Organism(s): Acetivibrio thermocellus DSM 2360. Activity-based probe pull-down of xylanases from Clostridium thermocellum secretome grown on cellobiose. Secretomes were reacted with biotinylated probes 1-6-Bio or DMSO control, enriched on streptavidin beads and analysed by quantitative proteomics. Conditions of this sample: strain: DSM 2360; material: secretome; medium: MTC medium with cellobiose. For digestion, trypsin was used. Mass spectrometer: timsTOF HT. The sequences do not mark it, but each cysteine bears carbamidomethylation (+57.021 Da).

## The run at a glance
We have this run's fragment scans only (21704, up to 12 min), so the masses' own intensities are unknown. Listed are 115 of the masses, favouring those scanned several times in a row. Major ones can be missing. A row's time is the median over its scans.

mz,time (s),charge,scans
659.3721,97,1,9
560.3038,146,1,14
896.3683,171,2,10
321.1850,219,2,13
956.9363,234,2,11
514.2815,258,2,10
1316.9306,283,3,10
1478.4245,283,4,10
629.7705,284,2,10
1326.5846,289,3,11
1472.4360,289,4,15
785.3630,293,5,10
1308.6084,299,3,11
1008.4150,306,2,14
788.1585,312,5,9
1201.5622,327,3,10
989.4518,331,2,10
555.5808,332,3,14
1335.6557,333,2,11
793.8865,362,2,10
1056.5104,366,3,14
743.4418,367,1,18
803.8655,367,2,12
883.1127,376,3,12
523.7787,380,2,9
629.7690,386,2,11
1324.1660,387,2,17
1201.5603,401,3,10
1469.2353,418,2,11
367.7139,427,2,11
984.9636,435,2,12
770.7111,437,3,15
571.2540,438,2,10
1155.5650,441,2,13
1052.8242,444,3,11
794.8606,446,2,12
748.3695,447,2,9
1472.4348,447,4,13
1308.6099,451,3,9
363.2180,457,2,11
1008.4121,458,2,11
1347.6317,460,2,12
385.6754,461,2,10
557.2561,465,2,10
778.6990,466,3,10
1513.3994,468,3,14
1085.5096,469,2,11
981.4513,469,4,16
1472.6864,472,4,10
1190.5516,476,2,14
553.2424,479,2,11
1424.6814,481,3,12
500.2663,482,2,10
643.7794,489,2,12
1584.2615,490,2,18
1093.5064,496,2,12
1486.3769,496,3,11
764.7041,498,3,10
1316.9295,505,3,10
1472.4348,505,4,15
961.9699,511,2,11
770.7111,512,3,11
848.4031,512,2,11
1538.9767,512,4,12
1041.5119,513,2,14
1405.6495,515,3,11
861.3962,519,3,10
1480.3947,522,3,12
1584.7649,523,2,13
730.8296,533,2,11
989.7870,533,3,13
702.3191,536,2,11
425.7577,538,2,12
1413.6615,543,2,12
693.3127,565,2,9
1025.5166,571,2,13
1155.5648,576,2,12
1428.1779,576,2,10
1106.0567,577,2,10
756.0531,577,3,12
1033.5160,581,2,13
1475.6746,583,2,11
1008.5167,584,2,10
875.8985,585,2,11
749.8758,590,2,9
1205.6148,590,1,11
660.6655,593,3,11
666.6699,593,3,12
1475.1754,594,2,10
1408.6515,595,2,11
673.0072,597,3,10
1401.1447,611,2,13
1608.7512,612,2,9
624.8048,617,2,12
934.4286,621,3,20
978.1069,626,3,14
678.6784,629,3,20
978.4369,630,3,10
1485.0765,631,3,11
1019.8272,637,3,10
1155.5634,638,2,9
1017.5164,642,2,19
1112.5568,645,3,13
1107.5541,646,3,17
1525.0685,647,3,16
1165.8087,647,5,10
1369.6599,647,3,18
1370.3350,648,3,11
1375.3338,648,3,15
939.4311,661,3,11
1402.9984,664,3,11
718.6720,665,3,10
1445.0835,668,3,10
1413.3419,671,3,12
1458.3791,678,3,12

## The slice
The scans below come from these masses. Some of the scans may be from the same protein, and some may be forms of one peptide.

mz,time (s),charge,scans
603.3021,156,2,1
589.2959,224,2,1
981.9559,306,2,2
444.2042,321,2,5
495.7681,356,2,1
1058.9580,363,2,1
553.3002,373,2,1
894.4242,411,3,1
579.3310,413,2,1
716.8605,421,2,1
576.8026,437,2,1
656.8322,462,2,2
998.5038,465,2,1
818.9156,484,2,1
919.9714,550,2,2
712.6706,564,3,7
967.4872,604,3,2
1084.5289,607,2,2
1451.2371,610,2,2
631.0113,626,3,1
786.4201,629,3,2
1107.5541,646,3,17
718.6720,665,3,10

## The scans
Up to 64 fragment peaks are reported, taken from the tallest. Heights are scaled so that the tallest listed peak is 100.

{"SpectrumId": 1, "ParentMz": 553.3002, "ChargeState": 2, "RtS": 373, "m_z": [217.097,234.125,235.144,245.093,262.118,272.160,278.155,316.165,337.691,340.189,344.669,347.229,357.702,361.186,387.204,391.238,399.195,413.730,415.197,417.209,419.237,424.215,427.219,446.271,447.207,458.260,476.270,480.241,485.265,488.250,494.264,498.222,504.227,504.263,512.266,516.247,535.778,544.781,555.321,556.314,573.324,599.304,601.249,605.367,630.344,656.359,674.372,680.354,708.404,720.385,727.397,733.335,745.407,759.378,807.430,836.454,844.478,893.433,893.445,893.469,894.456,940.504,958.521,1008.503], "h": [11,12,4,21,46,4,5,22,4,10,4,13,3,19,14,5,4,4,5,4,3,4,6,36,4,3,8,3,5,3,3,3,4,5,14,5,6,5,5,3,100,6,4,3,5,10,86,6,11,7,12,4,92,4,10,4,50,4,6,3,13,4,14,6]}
Annotation: 347.23 y3, 476.27 y4, 573.32 y5, 674.37 y6, 337.69 y6^2, 745.41 y7, 844.48 y8, 958.52 y9, 262.12 b2, 361.19 b3, 458.26 y4-H2O, 656.36 y6-H2O, 727.40 y7-H2O, 940.50 y9-H2O, 245.09 b2-NH3, 415.20 b4-NH3, 516.25 b5-NH3, 234.13 a2, 544.78 parent-NH3^2, 272.16 VAT internal, 340.19 PEL internal, 427.22 PELS internal
Proposed peptides:
#1 FNVATPELSK (confidence 99%)
Probable co-eluting peptide: VNSSDLTLMK/2 at m/z 554.29, with 278.16 y2, 391.24 y3, 605.37 y5, 807.43 y7, 894.46 y8, 1008.50 y9

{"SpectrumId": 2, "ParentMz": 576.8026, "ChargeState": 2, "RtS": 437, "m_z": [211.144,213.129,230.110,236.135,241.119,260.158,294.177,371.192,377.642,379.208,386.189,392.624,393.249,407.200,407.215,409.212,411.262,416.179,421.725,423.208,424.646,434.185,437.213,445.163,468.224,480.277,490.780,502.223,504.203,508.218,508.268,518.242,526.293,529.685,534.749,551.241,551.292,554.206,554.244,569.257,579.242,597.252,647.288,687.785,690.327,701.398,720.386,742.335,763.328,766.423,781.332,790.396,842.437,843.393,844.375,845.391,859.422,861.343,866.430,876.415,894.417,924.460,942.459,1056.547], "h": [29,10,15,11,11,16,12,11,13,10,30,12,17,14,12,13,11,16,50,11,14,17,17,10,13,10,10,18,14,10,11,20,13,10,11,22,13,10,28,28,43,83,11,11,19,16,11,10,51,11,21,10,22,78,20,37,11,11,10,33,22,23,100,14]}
Annotation: 294.18 y2, 742.34 y6, 843.39 y7, 942.46 y8, 211.14 b2, 411.26 b4, 859.42 b8, 924.46 y8-H2O, 393.25 b4-H2O, 480.28 b5-H2O
Proposed peptides:
#1 PLVTSTEMFK (confidence 90%)

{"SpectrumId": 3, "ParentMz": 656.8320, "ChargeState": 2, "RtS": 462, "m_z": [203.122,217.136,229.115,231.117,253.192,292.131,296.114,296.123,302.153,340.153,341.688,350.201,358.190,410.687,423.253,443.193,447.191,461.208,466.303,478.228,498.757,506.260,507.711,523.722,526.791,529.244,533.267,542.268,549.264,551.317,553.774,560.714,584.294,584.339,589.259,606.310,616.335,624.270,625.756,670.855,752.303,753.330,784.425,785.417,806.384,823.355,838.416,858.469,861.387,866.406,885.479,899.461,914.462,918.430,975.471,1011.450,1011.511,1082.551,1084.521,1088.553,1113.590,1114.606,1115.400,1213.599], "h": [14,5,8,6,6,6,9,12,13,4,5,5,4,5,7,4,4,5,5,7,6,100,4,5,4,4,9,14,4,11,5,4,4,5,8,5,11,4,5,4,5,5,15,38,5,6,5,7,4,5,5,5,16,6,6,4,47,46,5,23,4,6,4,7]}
Annotation: 551.32 y4, 785.42 y6, 914.46 y7, 1011.51 y8, 506.26 y8^2, 1082.55 y9, 1213.60 y10, 231.12 b2, 302.15 b3, 533.27 y9-NH3^2, 203.12 a2, 292.13 QY internal, 589.26 PESFQ internal
Proposed peptides:
#1 VMAPESFQYLK (confidence 99%)

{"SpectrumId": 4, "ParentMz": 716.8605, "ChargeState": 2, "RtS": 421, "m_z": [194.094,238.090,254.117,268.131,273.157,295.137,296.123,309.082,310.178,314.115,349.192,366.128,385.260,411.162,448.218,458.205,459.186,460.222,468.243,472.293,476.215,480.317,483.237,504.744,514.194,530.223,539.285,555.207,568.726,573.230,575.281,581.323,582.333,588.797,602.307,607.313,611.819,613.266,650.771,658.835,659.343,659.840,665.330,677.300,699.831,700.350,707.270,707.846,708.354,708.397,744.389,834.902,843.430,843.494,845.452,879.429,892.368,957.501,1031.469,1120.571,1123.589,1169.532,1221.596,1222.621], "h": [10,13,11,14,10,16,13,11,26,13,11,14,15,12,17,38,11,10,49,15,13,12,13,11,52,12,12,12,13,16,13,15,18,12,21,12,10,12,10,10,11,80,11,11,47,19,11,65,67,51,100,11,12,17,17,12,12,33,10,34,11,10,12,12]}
Annotation: 310.18 y2, 468.24 y4, 581.32 y5, 744.39 y6, 957.50 y8, 1120.57 y9, 1221.60 y10, 659.84 y11^2, 476.22 b4, 602.31 y10-H2O^2, 194.09 b2-H2O, 295.14 b3-H2O, 296.12 b3-NH3, 458.21 b4-H2O, 459.19 b4-NH3, 573.23 b5-NH3, 448.22 a4, 707.85 parent-H2O^2, 708.35 parent-NH3^2, 575.28 PTYNV internal
Proposed peptides:
#1 NPTYNVYLSAYK (confidence 99%)

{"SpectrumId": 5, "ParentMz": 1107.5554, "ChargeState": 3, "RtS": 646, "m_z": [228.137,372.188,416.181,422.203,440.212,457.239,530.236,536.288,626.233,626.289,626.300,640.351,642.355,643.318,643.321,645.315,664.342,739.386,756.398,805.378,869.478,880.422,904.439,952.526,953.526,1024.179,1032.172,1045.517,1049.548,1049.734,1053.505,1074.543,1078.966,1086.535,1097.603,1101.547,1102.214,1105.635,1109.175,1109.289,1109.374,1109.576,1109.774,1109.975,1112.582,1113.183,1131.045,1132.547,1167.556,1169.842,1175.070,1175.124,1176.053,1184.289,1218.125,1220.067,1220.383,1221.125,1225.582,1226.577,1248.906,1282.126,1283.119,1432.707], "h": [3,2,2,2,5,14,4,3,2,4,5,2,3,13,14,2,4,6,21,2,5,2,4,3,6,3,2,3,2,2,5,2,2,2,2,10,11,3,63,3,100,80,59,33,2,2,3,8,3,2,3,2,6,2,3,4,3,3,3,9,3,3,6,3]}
Annotation: 805.38 y7, 904.44 y8, 1053.51 y18^2, 1132.55 y20^2, 1176.05 y21^2, 1226.58 y22^2, 1283.12 y23^2, 1432.71 y25^2, 228.14 b2, 457.24 b4, 643.32 b5, 756.40 b6, 869.48 b7, 1167.56 y21-NH3^2, 440.21 b4-NH3, 626.29 b5-NH3, 952.53 b8-H2O, 1101.55 parent-H2O^3, 530.24 NTQW internal
Proposed peptides:
#1 INTQWLLTSGTTEANAWK(+100.02)STLVGHDTFTK (confidence 25%)

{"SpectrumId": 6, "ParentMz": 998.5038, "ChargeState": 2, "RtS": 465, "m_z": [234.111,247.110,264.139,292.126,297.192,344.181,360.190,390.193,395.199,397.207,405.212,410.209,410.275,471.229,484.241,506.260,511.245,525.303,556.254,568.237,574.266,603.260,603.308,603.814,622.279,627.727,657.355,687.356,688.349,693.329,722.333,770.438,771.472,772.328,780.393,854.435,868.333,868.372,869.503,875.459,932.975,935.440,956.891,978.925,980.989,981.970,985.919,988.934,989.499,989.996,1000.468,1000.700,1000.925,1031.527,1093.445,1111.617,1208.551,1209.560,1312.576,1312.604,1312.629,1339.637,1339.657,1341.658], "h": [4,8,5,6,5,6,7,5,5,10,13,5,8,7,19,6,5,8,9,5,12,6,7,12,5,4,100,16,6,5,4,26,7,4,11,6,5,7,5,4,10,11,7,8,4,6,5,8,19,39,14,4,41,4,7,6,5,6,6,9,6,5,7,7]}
Annotation: 657.36 y6, 770.44 y7, 869.50 y8, 1111.62 y11, 292.13 b2, 405.21 b3, 506.26 b4, 722.33 b6, 1339.66 b12, 868.37 b7-NH3, 1208.55 b11-H2O, 989.50 parent-H2O^2, 990.00 parent-NH3^2, 297.19 PAK internal, 410.28 IPAK internal, 525.30 PAKLD internal, 1209.56 b11-H2O M+1
Proposed peptides:
#1 QYITDTYNGAVIPAKLDN (confidence 90%)

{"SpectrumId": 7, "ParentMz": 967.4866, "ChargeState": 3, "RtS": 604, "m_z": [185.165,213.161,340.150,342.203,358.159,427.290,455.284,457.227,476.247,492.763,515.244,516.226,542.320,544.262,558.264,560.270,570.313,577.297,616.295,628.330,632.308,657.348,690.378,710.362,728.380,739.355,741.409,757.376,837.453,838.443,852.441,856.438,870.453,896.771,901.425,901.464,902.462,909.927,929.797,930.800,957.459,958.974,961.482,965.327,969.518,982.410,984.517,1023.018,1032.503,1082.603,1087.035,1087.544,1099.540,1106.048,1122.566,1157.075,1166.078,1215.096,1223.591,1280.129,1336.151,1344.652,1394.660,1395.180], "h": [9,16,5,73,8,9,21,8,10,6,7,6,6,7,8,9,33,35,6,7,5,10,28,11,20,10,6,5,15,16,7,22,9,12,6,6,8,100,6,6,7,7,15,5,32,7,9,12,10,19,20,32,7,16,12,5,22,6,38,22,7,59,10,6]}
Annotation: 476.25 y4, 577.30 y5, 690.38 y6, 837.45 y7, 984.52 y8, 492.76 y8^2, 1099.54 y9, 909.93 y15^2, 1023.02 y17^2, 1087.04 y18^2, 1122.57 y19^2, 1166.08 y20^2, 1223.59 y21^2, 1280.13 y22^2, 1344.65 y23^2, 896.77 y23^3, 929.80 y24^3, 213.16 b2, 342.20 b3, 455.28 b4, 570.31 b5, 657.35 b6, 728.38 b7, 856.44 b8, 969.52 b9, 1082.60 b10, 901.46 b16^2, 958.97 b17^2, 1032.50 b18^2, 1106.05 b19^2, 560.27 y5-NH3, 901.43 y15-NH3^2, 957.46 y16-H2O^2, 1157.08 y20-H2O^2, 1215.10 y21-NH3^2, 1336.15 y23-NH3^2, 710.36 b7-H2O, 838.44 b8-H2O, 185.17 a2, 427.29 a4, 542.32 a5, 961.48 parent-H2O^3, 340.15 ELD-H2O internal, 358.16 ELD internal, 457.23 VELD internal, 1087.54 y18^2 M+1
Proposed peptides:
#1 IVELDSAQIIPTKDDYDFFITNTNK (confidence 99%)

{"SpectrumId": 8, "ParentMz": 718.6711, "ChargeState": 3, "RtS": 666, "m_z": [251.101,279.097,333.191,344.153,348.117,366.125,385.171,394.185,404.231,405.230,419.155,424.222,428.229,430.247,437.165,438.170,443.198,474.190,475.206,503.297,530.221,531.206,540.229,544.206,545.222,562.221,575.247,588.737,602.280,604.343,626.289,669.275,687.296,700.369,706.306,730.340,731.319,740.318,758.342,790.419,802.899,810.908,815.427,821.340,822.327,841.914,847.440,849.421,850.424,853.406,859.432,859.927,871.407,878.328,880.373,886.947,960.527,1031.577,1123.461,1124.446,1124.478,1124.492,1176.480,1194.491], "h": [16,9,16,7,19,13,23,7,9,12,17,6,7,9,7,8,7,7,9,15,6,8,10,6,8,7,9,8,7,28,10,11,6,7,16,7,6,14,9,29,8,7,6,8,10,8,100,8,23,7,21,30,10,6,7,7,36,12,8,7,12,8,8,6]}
Annotation: 333.19 y2, 404.23 y3, 503.30 y4, 604.34 y5, 790.42 y6, 847.44 y7, 424.22 y7^2, 960.53 y8, 1031.58 y9, 810.91 y16^2, 859.43 y17^2, 279.10 b2, 366.13 b3, 437.17 b4, 706.31 b7, 821.34 b8, 1123.46 b12, 1194.49 b13, 850.42 y17-H2O^2, 348.12 b3-H2O, 419.16 b4-H2O, 1176.48 b13-H2O, 251.10 a2, 385.17 PATD internal, 428.23 ALGW internal, 859.93 y17^2 M+1
Proposed peptides:
#1 YDSAPATDGSGTALGWTVAWK (confidence 99%)

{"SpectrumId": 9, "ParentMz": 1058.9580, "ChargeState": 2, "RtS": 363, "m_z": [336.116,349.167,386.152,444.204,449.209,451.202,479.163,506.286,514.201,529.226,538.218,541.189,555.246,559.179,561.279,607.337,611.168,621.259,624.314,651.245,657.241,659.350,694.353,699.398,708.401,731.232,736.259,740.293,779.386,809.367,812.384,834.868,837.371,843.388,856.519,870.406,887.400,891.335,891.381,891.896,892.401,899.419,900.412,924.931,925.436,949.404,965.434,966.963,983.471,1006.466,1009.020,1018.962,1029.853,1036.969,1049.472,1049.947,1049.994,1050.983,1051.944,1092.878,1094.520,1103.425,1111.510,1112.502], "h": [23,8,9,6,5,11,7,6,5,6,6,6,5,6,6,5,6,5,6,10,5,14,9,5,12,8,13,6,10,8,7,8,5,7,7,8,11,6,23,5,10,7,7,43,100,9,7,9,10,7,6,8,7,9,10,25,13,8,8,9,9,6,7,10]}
Annotation: 694.35 y6, 809.37 y7, 1111.51 y10, 834.87 y16^2, 336.12 b3, 449.21 b4, 621.26 b6, 892.40 y8-H2O, 1103.43 b11-NH3, 1049.95 parent-H2O^2
Proposed peptides:
#1 YGDLN(+0.98)GDGNVNSTDSTLMSR (confidence 55%)

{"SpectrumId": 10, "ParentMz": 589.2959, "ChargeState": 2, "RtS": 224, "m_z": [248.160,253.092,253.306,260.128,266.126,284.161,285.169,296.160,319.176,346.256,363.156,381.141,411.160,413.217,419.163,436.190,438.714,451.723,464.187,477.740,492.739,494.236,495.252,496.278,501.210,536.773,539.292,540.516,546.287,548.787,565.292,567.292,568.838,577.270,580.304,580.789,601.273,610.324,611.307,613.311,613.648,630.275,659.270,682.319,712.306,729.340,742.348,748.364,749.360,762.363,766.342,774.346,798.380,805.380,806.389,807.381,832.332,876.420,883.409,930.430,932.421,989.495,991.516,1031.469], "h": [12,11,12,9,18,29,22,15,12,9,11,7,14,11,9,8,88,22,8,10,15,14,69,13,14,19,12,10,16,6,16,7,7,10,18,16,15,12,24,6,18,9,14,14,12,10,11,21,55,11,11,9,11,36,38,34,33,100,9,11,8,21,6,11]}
Annotation: 248.16 y2, 496.28 y4, 611.31 y5, 748.36 y6, 805.38 y7, 876.42 y8, 438.71 y8^2, 989.50 y9, 495.25 y9^2, 567.29 b6, 682.32 b7, 930.43 b9, 1031.47 b10, 536.77 y10-H2O^2, 284.16 b3-H2O, 539.29 a6, 580.79 parent-NH3^2, 253.09 HD internal, 266.13 AGH internal, 411.16 GHDT internal, 501.21 HDTF internal
Proposed peptides:
#1 STLAGHDTFTK (confidence 75%)

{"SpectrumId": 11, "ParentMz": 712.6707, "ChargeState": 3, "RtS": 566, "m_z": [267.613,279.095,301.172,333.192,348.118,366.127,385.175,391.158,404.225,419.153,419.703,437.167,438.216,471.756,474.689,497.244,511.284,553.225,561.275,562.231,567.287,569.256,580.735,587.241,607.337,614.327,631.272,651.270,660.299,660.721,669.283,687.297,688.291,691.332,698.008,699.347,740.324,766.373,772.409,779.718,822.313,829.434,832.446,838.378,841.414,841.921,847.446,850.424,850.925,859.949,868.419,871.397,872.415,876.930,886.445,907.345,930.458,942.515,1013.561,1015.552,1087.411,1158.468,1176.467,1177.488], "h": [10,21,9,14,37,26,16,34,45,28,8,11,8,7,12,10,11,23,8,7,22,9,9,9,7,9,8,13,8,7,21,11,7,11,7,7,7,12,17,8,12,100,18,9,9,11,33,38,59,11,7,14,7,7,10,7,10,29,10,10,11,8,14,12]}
Relative to scan 8, the neutral mass is about 18.00 Da lighter. Shared peaks include scan 8's b2, b3, b4, y2 and y3. Shifted by that mass, divided by the ion's charge: scan 8's y6 to 772.41, y7 to 829.43, y8 to 942.52, y9 to 1013.56, y17^2 to 850.42.
Annotation: 333.19 y2, 404.23 y3, 772.41 y6, 829.43 y7, 942.52 y8, 471.76 y8^2, 1013.56 y9, 766.37 y15^2, 850.42 y17^2, 279.10 b2, 366.13 b3, 437.17 b4, 841.41 y17-H2O^2, 841.92 y17-NH3^2, 876.93 y18-H2O^2, 348.12 b3-H2O, 419.15 b4-H2O, 587.24 b6-H2O, 688.29 b7-H2O, 1176.47 b13-H2O, 850.93 y17^2 M+1
Proposed peptides:
#1 YDSAPATDGSGTALGWT(-18.01)VAWK (confidence 85%)

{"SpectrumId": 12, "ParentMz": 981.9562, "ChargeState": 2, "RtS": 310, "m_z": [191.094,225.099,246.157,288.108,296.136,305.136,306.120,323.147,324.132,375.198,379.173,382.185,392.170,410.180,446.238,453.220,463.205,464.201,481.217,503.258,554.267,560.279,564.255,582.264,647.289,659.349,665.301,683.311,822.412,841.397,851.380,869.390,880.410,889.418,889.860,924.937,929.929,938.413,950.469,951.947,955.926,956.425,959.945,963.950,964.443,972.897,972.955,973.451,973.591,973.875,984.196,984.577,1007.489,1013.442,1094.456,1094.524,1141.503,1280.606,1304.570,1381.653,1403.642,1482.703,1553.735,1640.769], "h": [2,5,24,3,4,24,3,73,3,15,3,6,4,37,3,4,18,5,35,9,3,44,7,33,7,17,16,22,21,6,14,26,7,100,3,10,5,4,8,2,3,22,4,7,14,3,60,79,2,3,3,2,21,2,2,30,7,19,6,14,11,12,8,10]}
Annotation: 246.16 y2, 375.20 y3, 446.24 y4, 503.26 y5, 560.28 y6, 659.35 y7, 822.41 y8, 950.47 y9, 1007.49 y10, 1094.52 y11, 1280.61 y12, 1381.65 y13, 1482.70 y14, 1553.74 y15, 1640.77 y16, 889.42 y17^2, 924.94 y18^2, 323.15 b3, 410.18 b4, 481.22 b5, 582.26 b6, 683.31 b7, 869.39 b8, 956.43 b9, 1013.44 b10, 1141.50 b11, 1304.57 b12, 1403.64 b13, 880.41 y17-H2O^2, 305.14 b3-H2O, 306.12 b3-NH3, 392.17 b4-H2O, 463.21 b5-H2O, 564.26 b6-H2O, 665.30 b7-H2O, 851.38 b8-H2O, 938.41 b9-H2O, 382.19 a4, 453.22 a5, 554.27 a6, 841.40 a8, 972.96 parent-H2O^2, 973.45 parent-NH3^2, 225.10 HS internal, 296.14 AHS internal
Proposed peptides:
#1 NAHSATTWSGQYVGGAEAR (confidence 99%)

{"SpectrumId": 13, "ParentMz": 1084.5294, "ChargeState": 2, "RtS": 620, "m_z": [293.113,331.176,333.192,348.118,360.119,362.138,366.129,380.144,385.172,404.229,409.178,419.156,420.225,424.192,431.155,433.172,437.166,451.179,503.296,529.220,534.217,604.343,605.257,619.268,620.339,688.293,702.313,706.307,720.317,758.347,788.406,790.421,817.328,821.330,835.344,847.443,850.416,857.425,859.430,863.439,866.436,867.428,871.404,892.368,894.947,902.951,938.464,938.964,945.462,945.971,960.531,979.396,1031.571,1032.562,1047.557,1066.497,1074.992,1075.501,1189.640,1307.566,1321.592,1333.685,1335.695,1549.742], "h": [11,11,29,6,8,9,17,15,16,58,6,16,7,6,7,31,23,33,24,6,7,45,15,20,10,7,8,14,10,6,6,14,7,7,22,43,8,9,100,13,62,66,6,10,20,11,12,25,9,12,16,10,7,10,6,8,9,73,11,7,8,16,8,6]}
Annotation: none made
Proposed peptides: unknown

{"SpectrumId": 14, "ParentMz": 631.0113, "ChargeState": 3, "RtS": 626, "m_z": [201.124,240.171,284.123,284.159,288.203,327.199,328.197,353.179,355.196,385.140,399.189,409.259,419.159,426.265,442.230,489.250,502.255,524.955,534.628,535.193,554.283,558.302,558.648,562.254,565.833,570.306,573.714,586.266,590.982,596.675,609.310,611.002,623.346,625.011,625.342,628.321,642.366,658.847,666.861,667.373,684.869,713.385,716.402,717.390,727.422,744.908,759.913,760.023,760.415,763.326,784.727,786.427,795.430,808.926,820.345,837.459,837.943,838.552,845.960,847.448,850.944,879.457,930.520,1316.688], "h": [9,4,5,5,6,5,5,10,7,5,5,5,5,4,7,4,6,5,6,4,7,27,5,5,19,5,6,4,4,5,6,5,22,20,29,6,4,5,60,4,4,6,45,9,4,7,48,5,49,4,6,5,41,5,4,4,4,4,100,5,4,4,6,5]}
Annotation: 288.20 y2, 409.26 y6^2, 565.83 y9^2, 623.35 y10^2, 666.86 y11^2, 716.40 y12^2, 759.91 y13^2, 795.43 y14^2, 845.96 y15^2, 201.12 b2, 786.43 y14-H2O^2, 837.46 y15-NH3^2, 284.16 b3-H2O, 355.20 b4-H2O, 442.23 b5-H2O, 628.32 b7-H2O, 625.01 parent-H2O^3, 625.34 parent-NH3^3, 760.42 y13^2 M+1
Proposed peptides:
#1 SLTASVSDIAEYLRPIR (confidence 99%)

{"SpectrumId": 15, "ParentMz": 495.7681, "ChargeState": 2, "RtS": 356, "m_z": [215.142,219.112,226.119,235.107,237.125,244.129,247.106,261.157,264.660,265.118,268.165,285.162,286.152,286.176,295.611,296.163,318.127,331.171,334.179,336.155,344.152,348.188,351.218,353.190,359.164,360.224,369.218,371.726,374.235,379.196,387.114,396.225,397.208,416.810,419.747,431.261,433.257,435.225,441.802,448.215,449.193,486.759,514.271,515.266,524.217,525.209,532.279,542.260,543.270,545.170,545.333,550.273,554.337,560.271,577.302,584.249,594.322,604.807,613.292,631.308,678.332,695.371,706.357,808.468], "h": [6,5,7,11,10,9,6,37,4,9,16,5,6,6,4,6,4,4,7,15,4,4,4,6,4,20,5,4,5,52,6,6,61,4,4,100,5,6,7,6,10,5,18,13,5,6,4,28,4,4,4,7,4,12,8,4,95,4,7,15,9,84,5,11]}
Annotation: 261.16 y2, 431.26 y4, 264.66 y5^2, 560.27 b5, 244.13 y2-NH3, 542.26 b5-H2O, 348.19 a3, 532.28 a5, 486.76 parent-H2O^2, 268.17 PLG internal
Proposed peptides:
#1 FEVSPLGNK (confidence 70%)

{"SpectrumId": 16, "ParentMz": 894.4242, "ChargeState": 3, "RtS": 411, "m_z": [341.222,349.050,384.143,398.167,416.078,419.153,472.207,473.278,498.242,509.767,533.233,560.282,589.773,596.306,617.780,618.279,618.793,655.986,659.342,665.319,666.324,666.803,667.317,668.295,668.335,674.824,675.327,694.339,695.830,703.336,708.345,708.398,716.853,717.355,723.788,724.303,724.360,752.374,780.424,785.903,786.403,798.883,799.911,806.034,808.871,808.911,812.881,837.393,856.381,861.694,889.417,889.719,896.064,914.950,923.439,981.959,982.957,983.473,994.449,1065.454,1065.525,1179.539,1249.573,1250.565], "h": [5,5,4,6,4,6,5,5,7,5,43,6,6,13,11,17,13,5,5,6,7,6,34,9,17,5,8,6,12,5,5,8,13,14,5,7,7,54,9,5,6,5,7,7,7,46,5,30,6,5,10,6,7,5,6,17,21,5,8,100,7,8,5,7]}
Annotation: 1065.45 y9, 533.23 y9^2, 589.77 y10^2, 1249.57 y11, 674.82 y12^2, 724.36 y13^2, 724.30 b6, 837.39 b7, 617.78 b11^2, 667.32 b12^2, 716.85 b13^2, 752.37 b14^2, 808.91 b15^2, 666.32 y12-NH3^2, 708.35 b13-NH3^2, 799.91 b15-H2O^2, 398.17 PDNA internal, 618.28 b11^2 M+1, 675.33 y12^2 M+1, 717.36 b13^2 M+1
Proposed peptides:
#1 YSSKEEIPDNAVVAIPNDGTNEYR (confidence 90%)

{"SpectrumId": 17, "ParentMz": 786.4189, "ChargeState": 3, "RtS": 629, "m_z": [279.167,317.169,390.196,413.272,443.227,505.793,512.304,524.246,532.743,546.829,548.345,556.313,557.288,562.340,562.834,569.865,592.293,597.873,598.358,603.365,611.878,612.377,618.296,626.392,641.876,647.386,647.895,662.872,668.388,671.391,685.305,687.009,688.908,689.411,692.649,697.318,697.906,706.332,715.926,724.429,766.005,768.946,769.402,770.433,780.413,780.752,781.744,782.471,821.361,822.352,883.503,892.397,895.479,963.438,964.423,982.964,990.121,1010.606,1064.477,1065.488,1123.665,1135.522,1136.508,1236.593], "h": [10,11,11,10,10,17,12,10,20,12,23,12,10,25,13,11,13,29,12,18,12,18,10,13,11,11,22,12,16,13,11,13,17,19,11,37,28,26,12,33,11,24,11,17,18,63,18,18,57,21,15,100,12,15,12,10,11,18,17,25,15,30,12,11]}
Annotation: 390.20 y3, 592.29 y5, 706.33 y6, 821.36 y7, 892.40 y8, 963.44 y9, 1064.48 y10, 532.74 y10^2, 1135.52 y11, 556.31 b5, 782.47 b7, 1010.61 b9, 505.79 b9^2, 1123.67 b10, 562.34 b10^2, 611.88 b11^2, 647.39 b12^2, 697.91 b13^2, 768.95 b15^2, 883.50 b17^2, 603.37 b11-NH3^2, 688.91 b13-H2O^2, 689.41 b13-NH3^2, 724.43 b14-H2O^2, 780.41 parent-H2O^3, 780.75 parent-NH3^3, 612.38 b11^2 M+1
Proposed peptides:
#1 LKEQGIIVELVATAADNTTNEK (confidence 99%)

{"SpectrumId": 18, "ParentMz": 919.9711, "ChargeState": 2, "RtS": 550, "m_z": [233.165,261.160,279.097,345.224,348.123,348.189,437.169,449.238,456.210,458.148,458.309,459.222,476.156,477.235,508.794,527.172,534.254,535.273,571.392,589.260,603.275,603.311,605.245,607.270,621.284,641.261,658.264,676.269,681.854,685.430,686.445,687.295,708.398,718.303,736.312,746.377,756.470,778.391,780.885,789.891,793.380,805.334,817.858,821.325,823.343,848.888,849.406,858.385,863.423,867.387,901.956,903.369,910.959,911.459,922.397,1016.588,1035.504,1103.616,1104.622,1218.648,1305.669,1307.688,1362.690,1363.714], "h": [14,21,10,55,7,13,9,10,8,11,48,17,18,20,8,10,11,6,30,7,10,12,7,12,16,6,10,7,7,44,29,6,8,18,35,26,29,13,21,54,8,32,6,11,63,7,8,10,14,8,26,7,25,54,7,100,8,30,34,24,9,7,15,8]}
Annotation: 345.22 y3, 458.31 y4, 571.39 y5, 685.43 y6, 756.47 y7, 1016.59 y9, 508.79 y9^2, 1103.62 y10, 1218.65 y11, 1305.67 y12, 1362.69 y13, 681.85 y13^2, 746.38 y14^2, 789.89 y15^2, 863.42 y16^2, 261.16 b2, 348.19 b3, 477.24 b4, 534.25 b5, 621.28 b6, 736.31 b7, 823.34 b8, 780.89 y15-H2O^2, 459.22 b4-H2O, 603.28 b6-H2O, 718.30 b7-H2O, 805.33 b8-H2O, 233.17 a2, 449.24 a4, 910.96 parent-H2O^2, 911.46 parent-NH3^2, 1104.62 y10 M+1
Proposed peptides:
#1 LFSEGSDSPYANIIAVR (confidence 99%)

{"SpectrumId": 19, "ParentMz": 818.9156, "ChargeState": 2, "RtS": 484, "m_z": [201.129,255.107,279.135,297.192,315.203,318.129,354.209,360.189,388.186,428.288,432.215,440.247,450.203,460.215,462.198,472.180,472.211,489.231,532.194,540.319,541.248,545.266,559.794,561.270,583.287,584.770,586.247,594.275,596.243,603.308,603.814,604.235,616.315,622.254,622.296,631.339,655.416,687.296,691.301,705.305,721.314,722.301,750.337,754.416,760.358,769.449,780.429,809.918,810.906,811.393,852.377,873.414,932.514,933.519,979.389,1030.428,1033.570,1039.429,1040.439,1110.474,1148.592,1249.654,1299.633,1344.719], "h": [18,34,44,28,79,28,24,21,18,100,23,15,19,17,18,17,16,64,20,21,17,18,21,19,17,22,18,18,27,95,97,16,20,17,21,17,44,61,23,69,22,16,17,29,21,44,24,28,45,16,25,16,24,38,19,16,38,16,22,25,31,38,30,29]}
Annotation: 315.20 y3, 428.29 y4, 655.42 y7, 769.45 y8, 932.51 y9, 1033.57 y10, 1148.59 y11, 1249.65 y12, 388.19 b3, 489.23 b4, 705.31 b6, 1039.43 b9, 1110.47 b10, 297.19 y3-H2O, 616.32 y12-H2O^2, 1344.72 y13-H2O, 472.21 b4-NH3, 586.25 b5-H2O, 687.30 b6-H2O, 360.19 a3, 809.92 parent-H2O^2, 318.13 TDT internal
Proposed peptides:
#1 (-17.03)-QYITDTYNGAVIPAK (confidence 99%)

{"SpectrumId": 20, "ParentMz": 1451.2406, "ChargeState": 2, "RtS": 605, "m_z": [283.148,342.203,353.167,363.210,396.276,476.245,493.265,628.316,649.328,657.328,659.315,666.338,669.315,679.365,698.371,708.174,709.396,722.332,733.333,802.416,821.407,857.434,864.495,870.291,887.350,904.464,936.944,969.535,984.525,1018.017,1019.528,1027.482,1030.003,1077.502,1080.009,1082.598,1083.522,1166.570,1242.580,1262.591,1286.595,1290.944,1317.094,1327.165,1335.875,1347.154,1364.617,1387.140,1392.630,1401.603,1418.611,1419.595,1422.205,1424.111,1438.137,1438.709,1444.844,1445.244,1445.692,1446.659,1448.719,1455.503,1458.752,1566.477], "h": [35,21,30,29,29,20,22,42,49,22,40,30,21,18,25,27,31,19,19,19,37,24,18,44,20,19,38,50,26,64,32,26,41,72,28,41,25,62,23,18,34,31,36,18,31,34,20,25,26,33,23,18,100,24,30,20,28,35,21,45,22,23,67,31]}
Annotation: 476.25 y4, 984.53 y8, 1262.59 y10, 342.20 b3, 969.54 b9, 1082.60 b10
Proposed peptides:
#1 IVELDSAQIIPTKDDYDFFITNTNK at M+1 (confidence 55%)

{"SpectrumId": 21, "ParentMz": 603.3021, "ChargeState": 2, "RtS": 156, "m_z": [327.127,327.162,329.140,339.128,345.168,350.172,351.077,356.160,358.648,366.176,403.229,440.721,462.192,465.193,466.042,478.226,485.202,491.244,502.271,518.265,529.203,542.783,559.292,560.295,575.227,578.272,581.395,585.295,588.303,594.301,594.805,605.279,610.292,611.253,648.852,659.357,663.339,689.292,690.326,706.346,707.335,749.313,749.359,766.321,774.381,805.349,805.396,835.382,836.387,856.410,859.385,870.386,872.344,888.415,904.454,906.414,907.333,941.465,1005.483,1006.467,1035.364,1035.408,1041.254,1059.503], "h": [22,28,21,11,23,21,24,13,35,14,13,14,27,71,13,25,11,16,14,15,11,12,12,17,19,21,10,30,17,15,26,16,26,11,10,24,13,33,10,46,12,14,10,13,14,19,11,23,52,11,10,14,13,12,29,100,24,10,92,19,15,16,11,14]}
Annotation: 491.24 y5, 578.27 y6, 706.35 y7, 835.38 y8, 906.41 y9, 1005.48 y10, 1059.50 b11, 888.42 y9-H2O, 856.41 b9-NH3, 594.30 parent-H2O^2
Proposed peptides:
#1 TVVAEQSSAGEK (confidence 98%)

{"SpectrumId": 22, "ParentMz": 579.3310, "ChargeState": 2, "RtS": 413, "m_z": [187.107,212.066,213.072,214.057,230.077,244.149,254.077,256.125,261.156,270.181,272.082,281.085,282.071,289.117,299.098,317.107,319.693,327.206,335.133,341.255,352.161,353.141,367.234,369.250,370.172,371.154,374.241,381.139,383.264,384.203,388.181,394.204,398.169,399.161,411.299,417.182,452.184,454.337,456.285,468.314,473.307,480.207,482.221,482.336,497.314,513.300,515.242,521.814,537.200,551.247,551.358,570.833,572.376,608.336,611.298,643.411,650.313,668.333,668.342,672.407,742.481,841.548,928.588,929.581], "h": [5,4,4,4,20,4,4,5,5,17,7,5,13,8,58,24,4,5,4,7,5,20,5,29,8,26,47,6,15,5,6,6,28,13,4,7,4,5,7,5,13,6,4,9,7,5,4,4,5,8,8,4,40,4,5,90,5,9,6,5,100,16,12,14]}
Annotation: 261.16 y2, 374.24 y3, 473.31 y4, 572.38 y5, 643.41 y6, 742.48 y7, 841.55 y8, 928.59 y9, 521.81 y10^2, 230.08 b2, 317.11 b3, 515.24 b5, 456.29 y4-NH3, 513.30 y10-NH3^2, 212.07 b2-H2O, 299.10 b3-H2O, 398.17 b4-H2O, 668.33 b7-NH3, 289.12 a3, 187.11 SV internal, 270.18 VVA internal, 369.25 VVAV internal, 383.26 AVVI internal
Proposed peptides:
#1 DNSVVAVVINK (confidence 99%)

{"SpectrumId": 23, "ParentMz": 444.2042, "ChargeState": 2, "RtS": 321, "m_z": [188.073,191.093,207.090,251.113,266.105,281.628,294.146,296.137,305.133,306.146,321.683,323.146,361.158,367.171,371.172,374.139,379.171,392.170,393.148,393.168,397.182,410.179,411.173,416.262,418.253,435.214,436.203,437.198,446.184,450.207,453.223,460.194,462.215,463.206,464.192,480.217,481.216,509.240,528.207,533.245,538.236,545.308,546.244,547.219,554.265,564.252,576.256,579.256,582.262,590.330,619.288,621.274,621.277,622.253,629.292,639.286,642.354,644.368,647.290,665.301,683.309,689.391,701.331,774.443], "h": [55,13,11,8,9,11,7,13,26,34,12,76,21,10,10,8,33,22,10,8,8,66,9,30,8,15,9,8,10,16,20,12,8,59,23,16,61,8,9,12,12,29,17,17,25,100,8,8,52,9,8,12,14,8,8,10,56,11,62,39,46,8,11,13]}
Against scan 12, this peptide measures about 1075.50 Da lighter. The peaks in common include scan 12's b3, b4, b5, b6 and b7. Shifted by that mass: scan 12's y13 to 306.15 (y2 here).
Annotation: 306.15 y2, 323.15 b3, 410.18 b4, 481.22 b5, 582.26 b6, 683.31 b7, 305.13 b3-H2O, 392.17 b4-H2O, 393.15 b4-NH3, 463.21 b5-H2O, 464.19 b5-NH3, 564.25 b6-H2O, 665.30 b7-H2O, 453.22 a5, 554.27 a6, 296.14 AHS internal, 367.17 AHSA internal, 397.18 HSAT internal
Proposed peptides:
#1 NAHSATTW (confidence 98%)

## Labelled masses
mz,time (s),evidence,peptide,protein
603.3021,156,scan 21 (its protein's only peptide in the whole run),TVVAEQSSAGEK,Extracellular solute-binding protein family 3 (A3DFF8) (rests on one peptide)
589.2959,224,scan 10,STLAGHDTFTK (uncertain),-
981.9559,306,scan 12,NAHSATTWSGQYVGGAEAR,"Streptavidin (P22629) of Streptomyces avidinii, a contaminant"
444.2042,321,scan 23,NAHSATTW,"Streptavidin (P22629) of Streptomyces avidinii, a contaminant"
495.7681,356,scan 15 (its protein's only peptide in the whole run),FEVSPLGNK (uncertain),"Uncharacterized protein (A3DEF4), if the peptide is right (rests on one peptide)"
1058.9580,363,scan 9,YGDLN(+0.98)GDGNVNSTDSTLMSR (uncertain),"Carbohydrate binding family 6 (A3DJS9), if the peptide is right"
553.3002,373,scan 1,FNVATPELSK,Inner-membrane translocator (A3DCF1)
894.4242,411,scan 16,YSSKEEIPDNAVVAIPNDGTNEYR,Lipoprotein (A3DFQ2)
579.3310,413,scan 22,DNSVVAVVINK,Carbohydrate binding family 6 (A3DJS9)
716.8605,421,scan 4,NPTYNVYLSAYK,Carbohydrate binding family 6 (A3DJS9)
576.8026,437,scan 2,PLVTSTEMFK,Fructose-bisphosphate aldolase (A3DCA8)
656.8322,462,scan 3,VMAPESFQYLK,Carbohydrate binding family 6 (A3DJS9)
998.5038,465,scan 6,QYITDTYNGAVIPAKLDN,Lipoprotein (A3DFQ2)
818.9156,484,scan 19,(-17.03)-QYITDTYNGAVIPAK,Lipoprotein (A3DFQ2)
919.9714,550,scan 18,LFSEGSDSPYANIIAVR,Lipoprotein (A3DFQ2)
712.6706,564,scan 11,YDSAPATDGSGTALGWT(-18.01)VAWK,"Streptavidin (P22629) of Streptomyces avidinii, a contaminant"
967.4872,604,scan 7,IVELDSAQIIPTKDDYDFFITNTNK,Lipoprotein (A3DFQ2)
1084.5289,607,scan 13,no label,-
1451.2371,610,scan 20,IVELDSAQIIPTKDDYDFFITNTNK at M+1 (uncertain),"Lipoprotein (A3DFQ2), if the peptide is right"
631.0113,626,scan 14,SLTASVSDIAEYLRPIR,Lipoprotein (A3DFQ2)
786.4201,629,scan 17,LKEQGIIVELVATAADNTTNEK,Lipoprotein (A3DFQ2)
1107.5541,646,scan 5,INTQWLLTSGTTEANAWK(+100.02)STLVGHDTFTK (only a guess),"Streptavidin (P22629) of Streptomyces avidinii, a contaminant, if the peptide is right"
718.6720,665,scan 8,YDSAPATDGSGTALGWTVAWK,"Streptavidin (P22629) of Streptomyces avidinii, a contaminant"

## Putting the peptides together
- Scans 3, 4 and 22: 3 peptides of Carbohydrate binding family 6 (Cthe_3012, A3DJS9). These scans cover residues 199-209, 338-349 and 353-363 of its 630 residues. Scan 9 may belong here too.
- Scans 6, 7, 14, 16, 17, 18 and 19: 7 peptides of Lipoprotein (Cthe_1555, A3DFQ2). These scans cover residues 76-97, 143-166, 186-227, 238-254 and 277-294 of its 294 residues. Scan 20 may belong here too.
- Scans 8, 11, 12 and 23: 3 peptides of Streptavidin (P22629, Streptomyces avidinii), a common contaminant. These scans cover residues 84-104 and 109-127 of its 183 residues. Scan 5 may belong here too.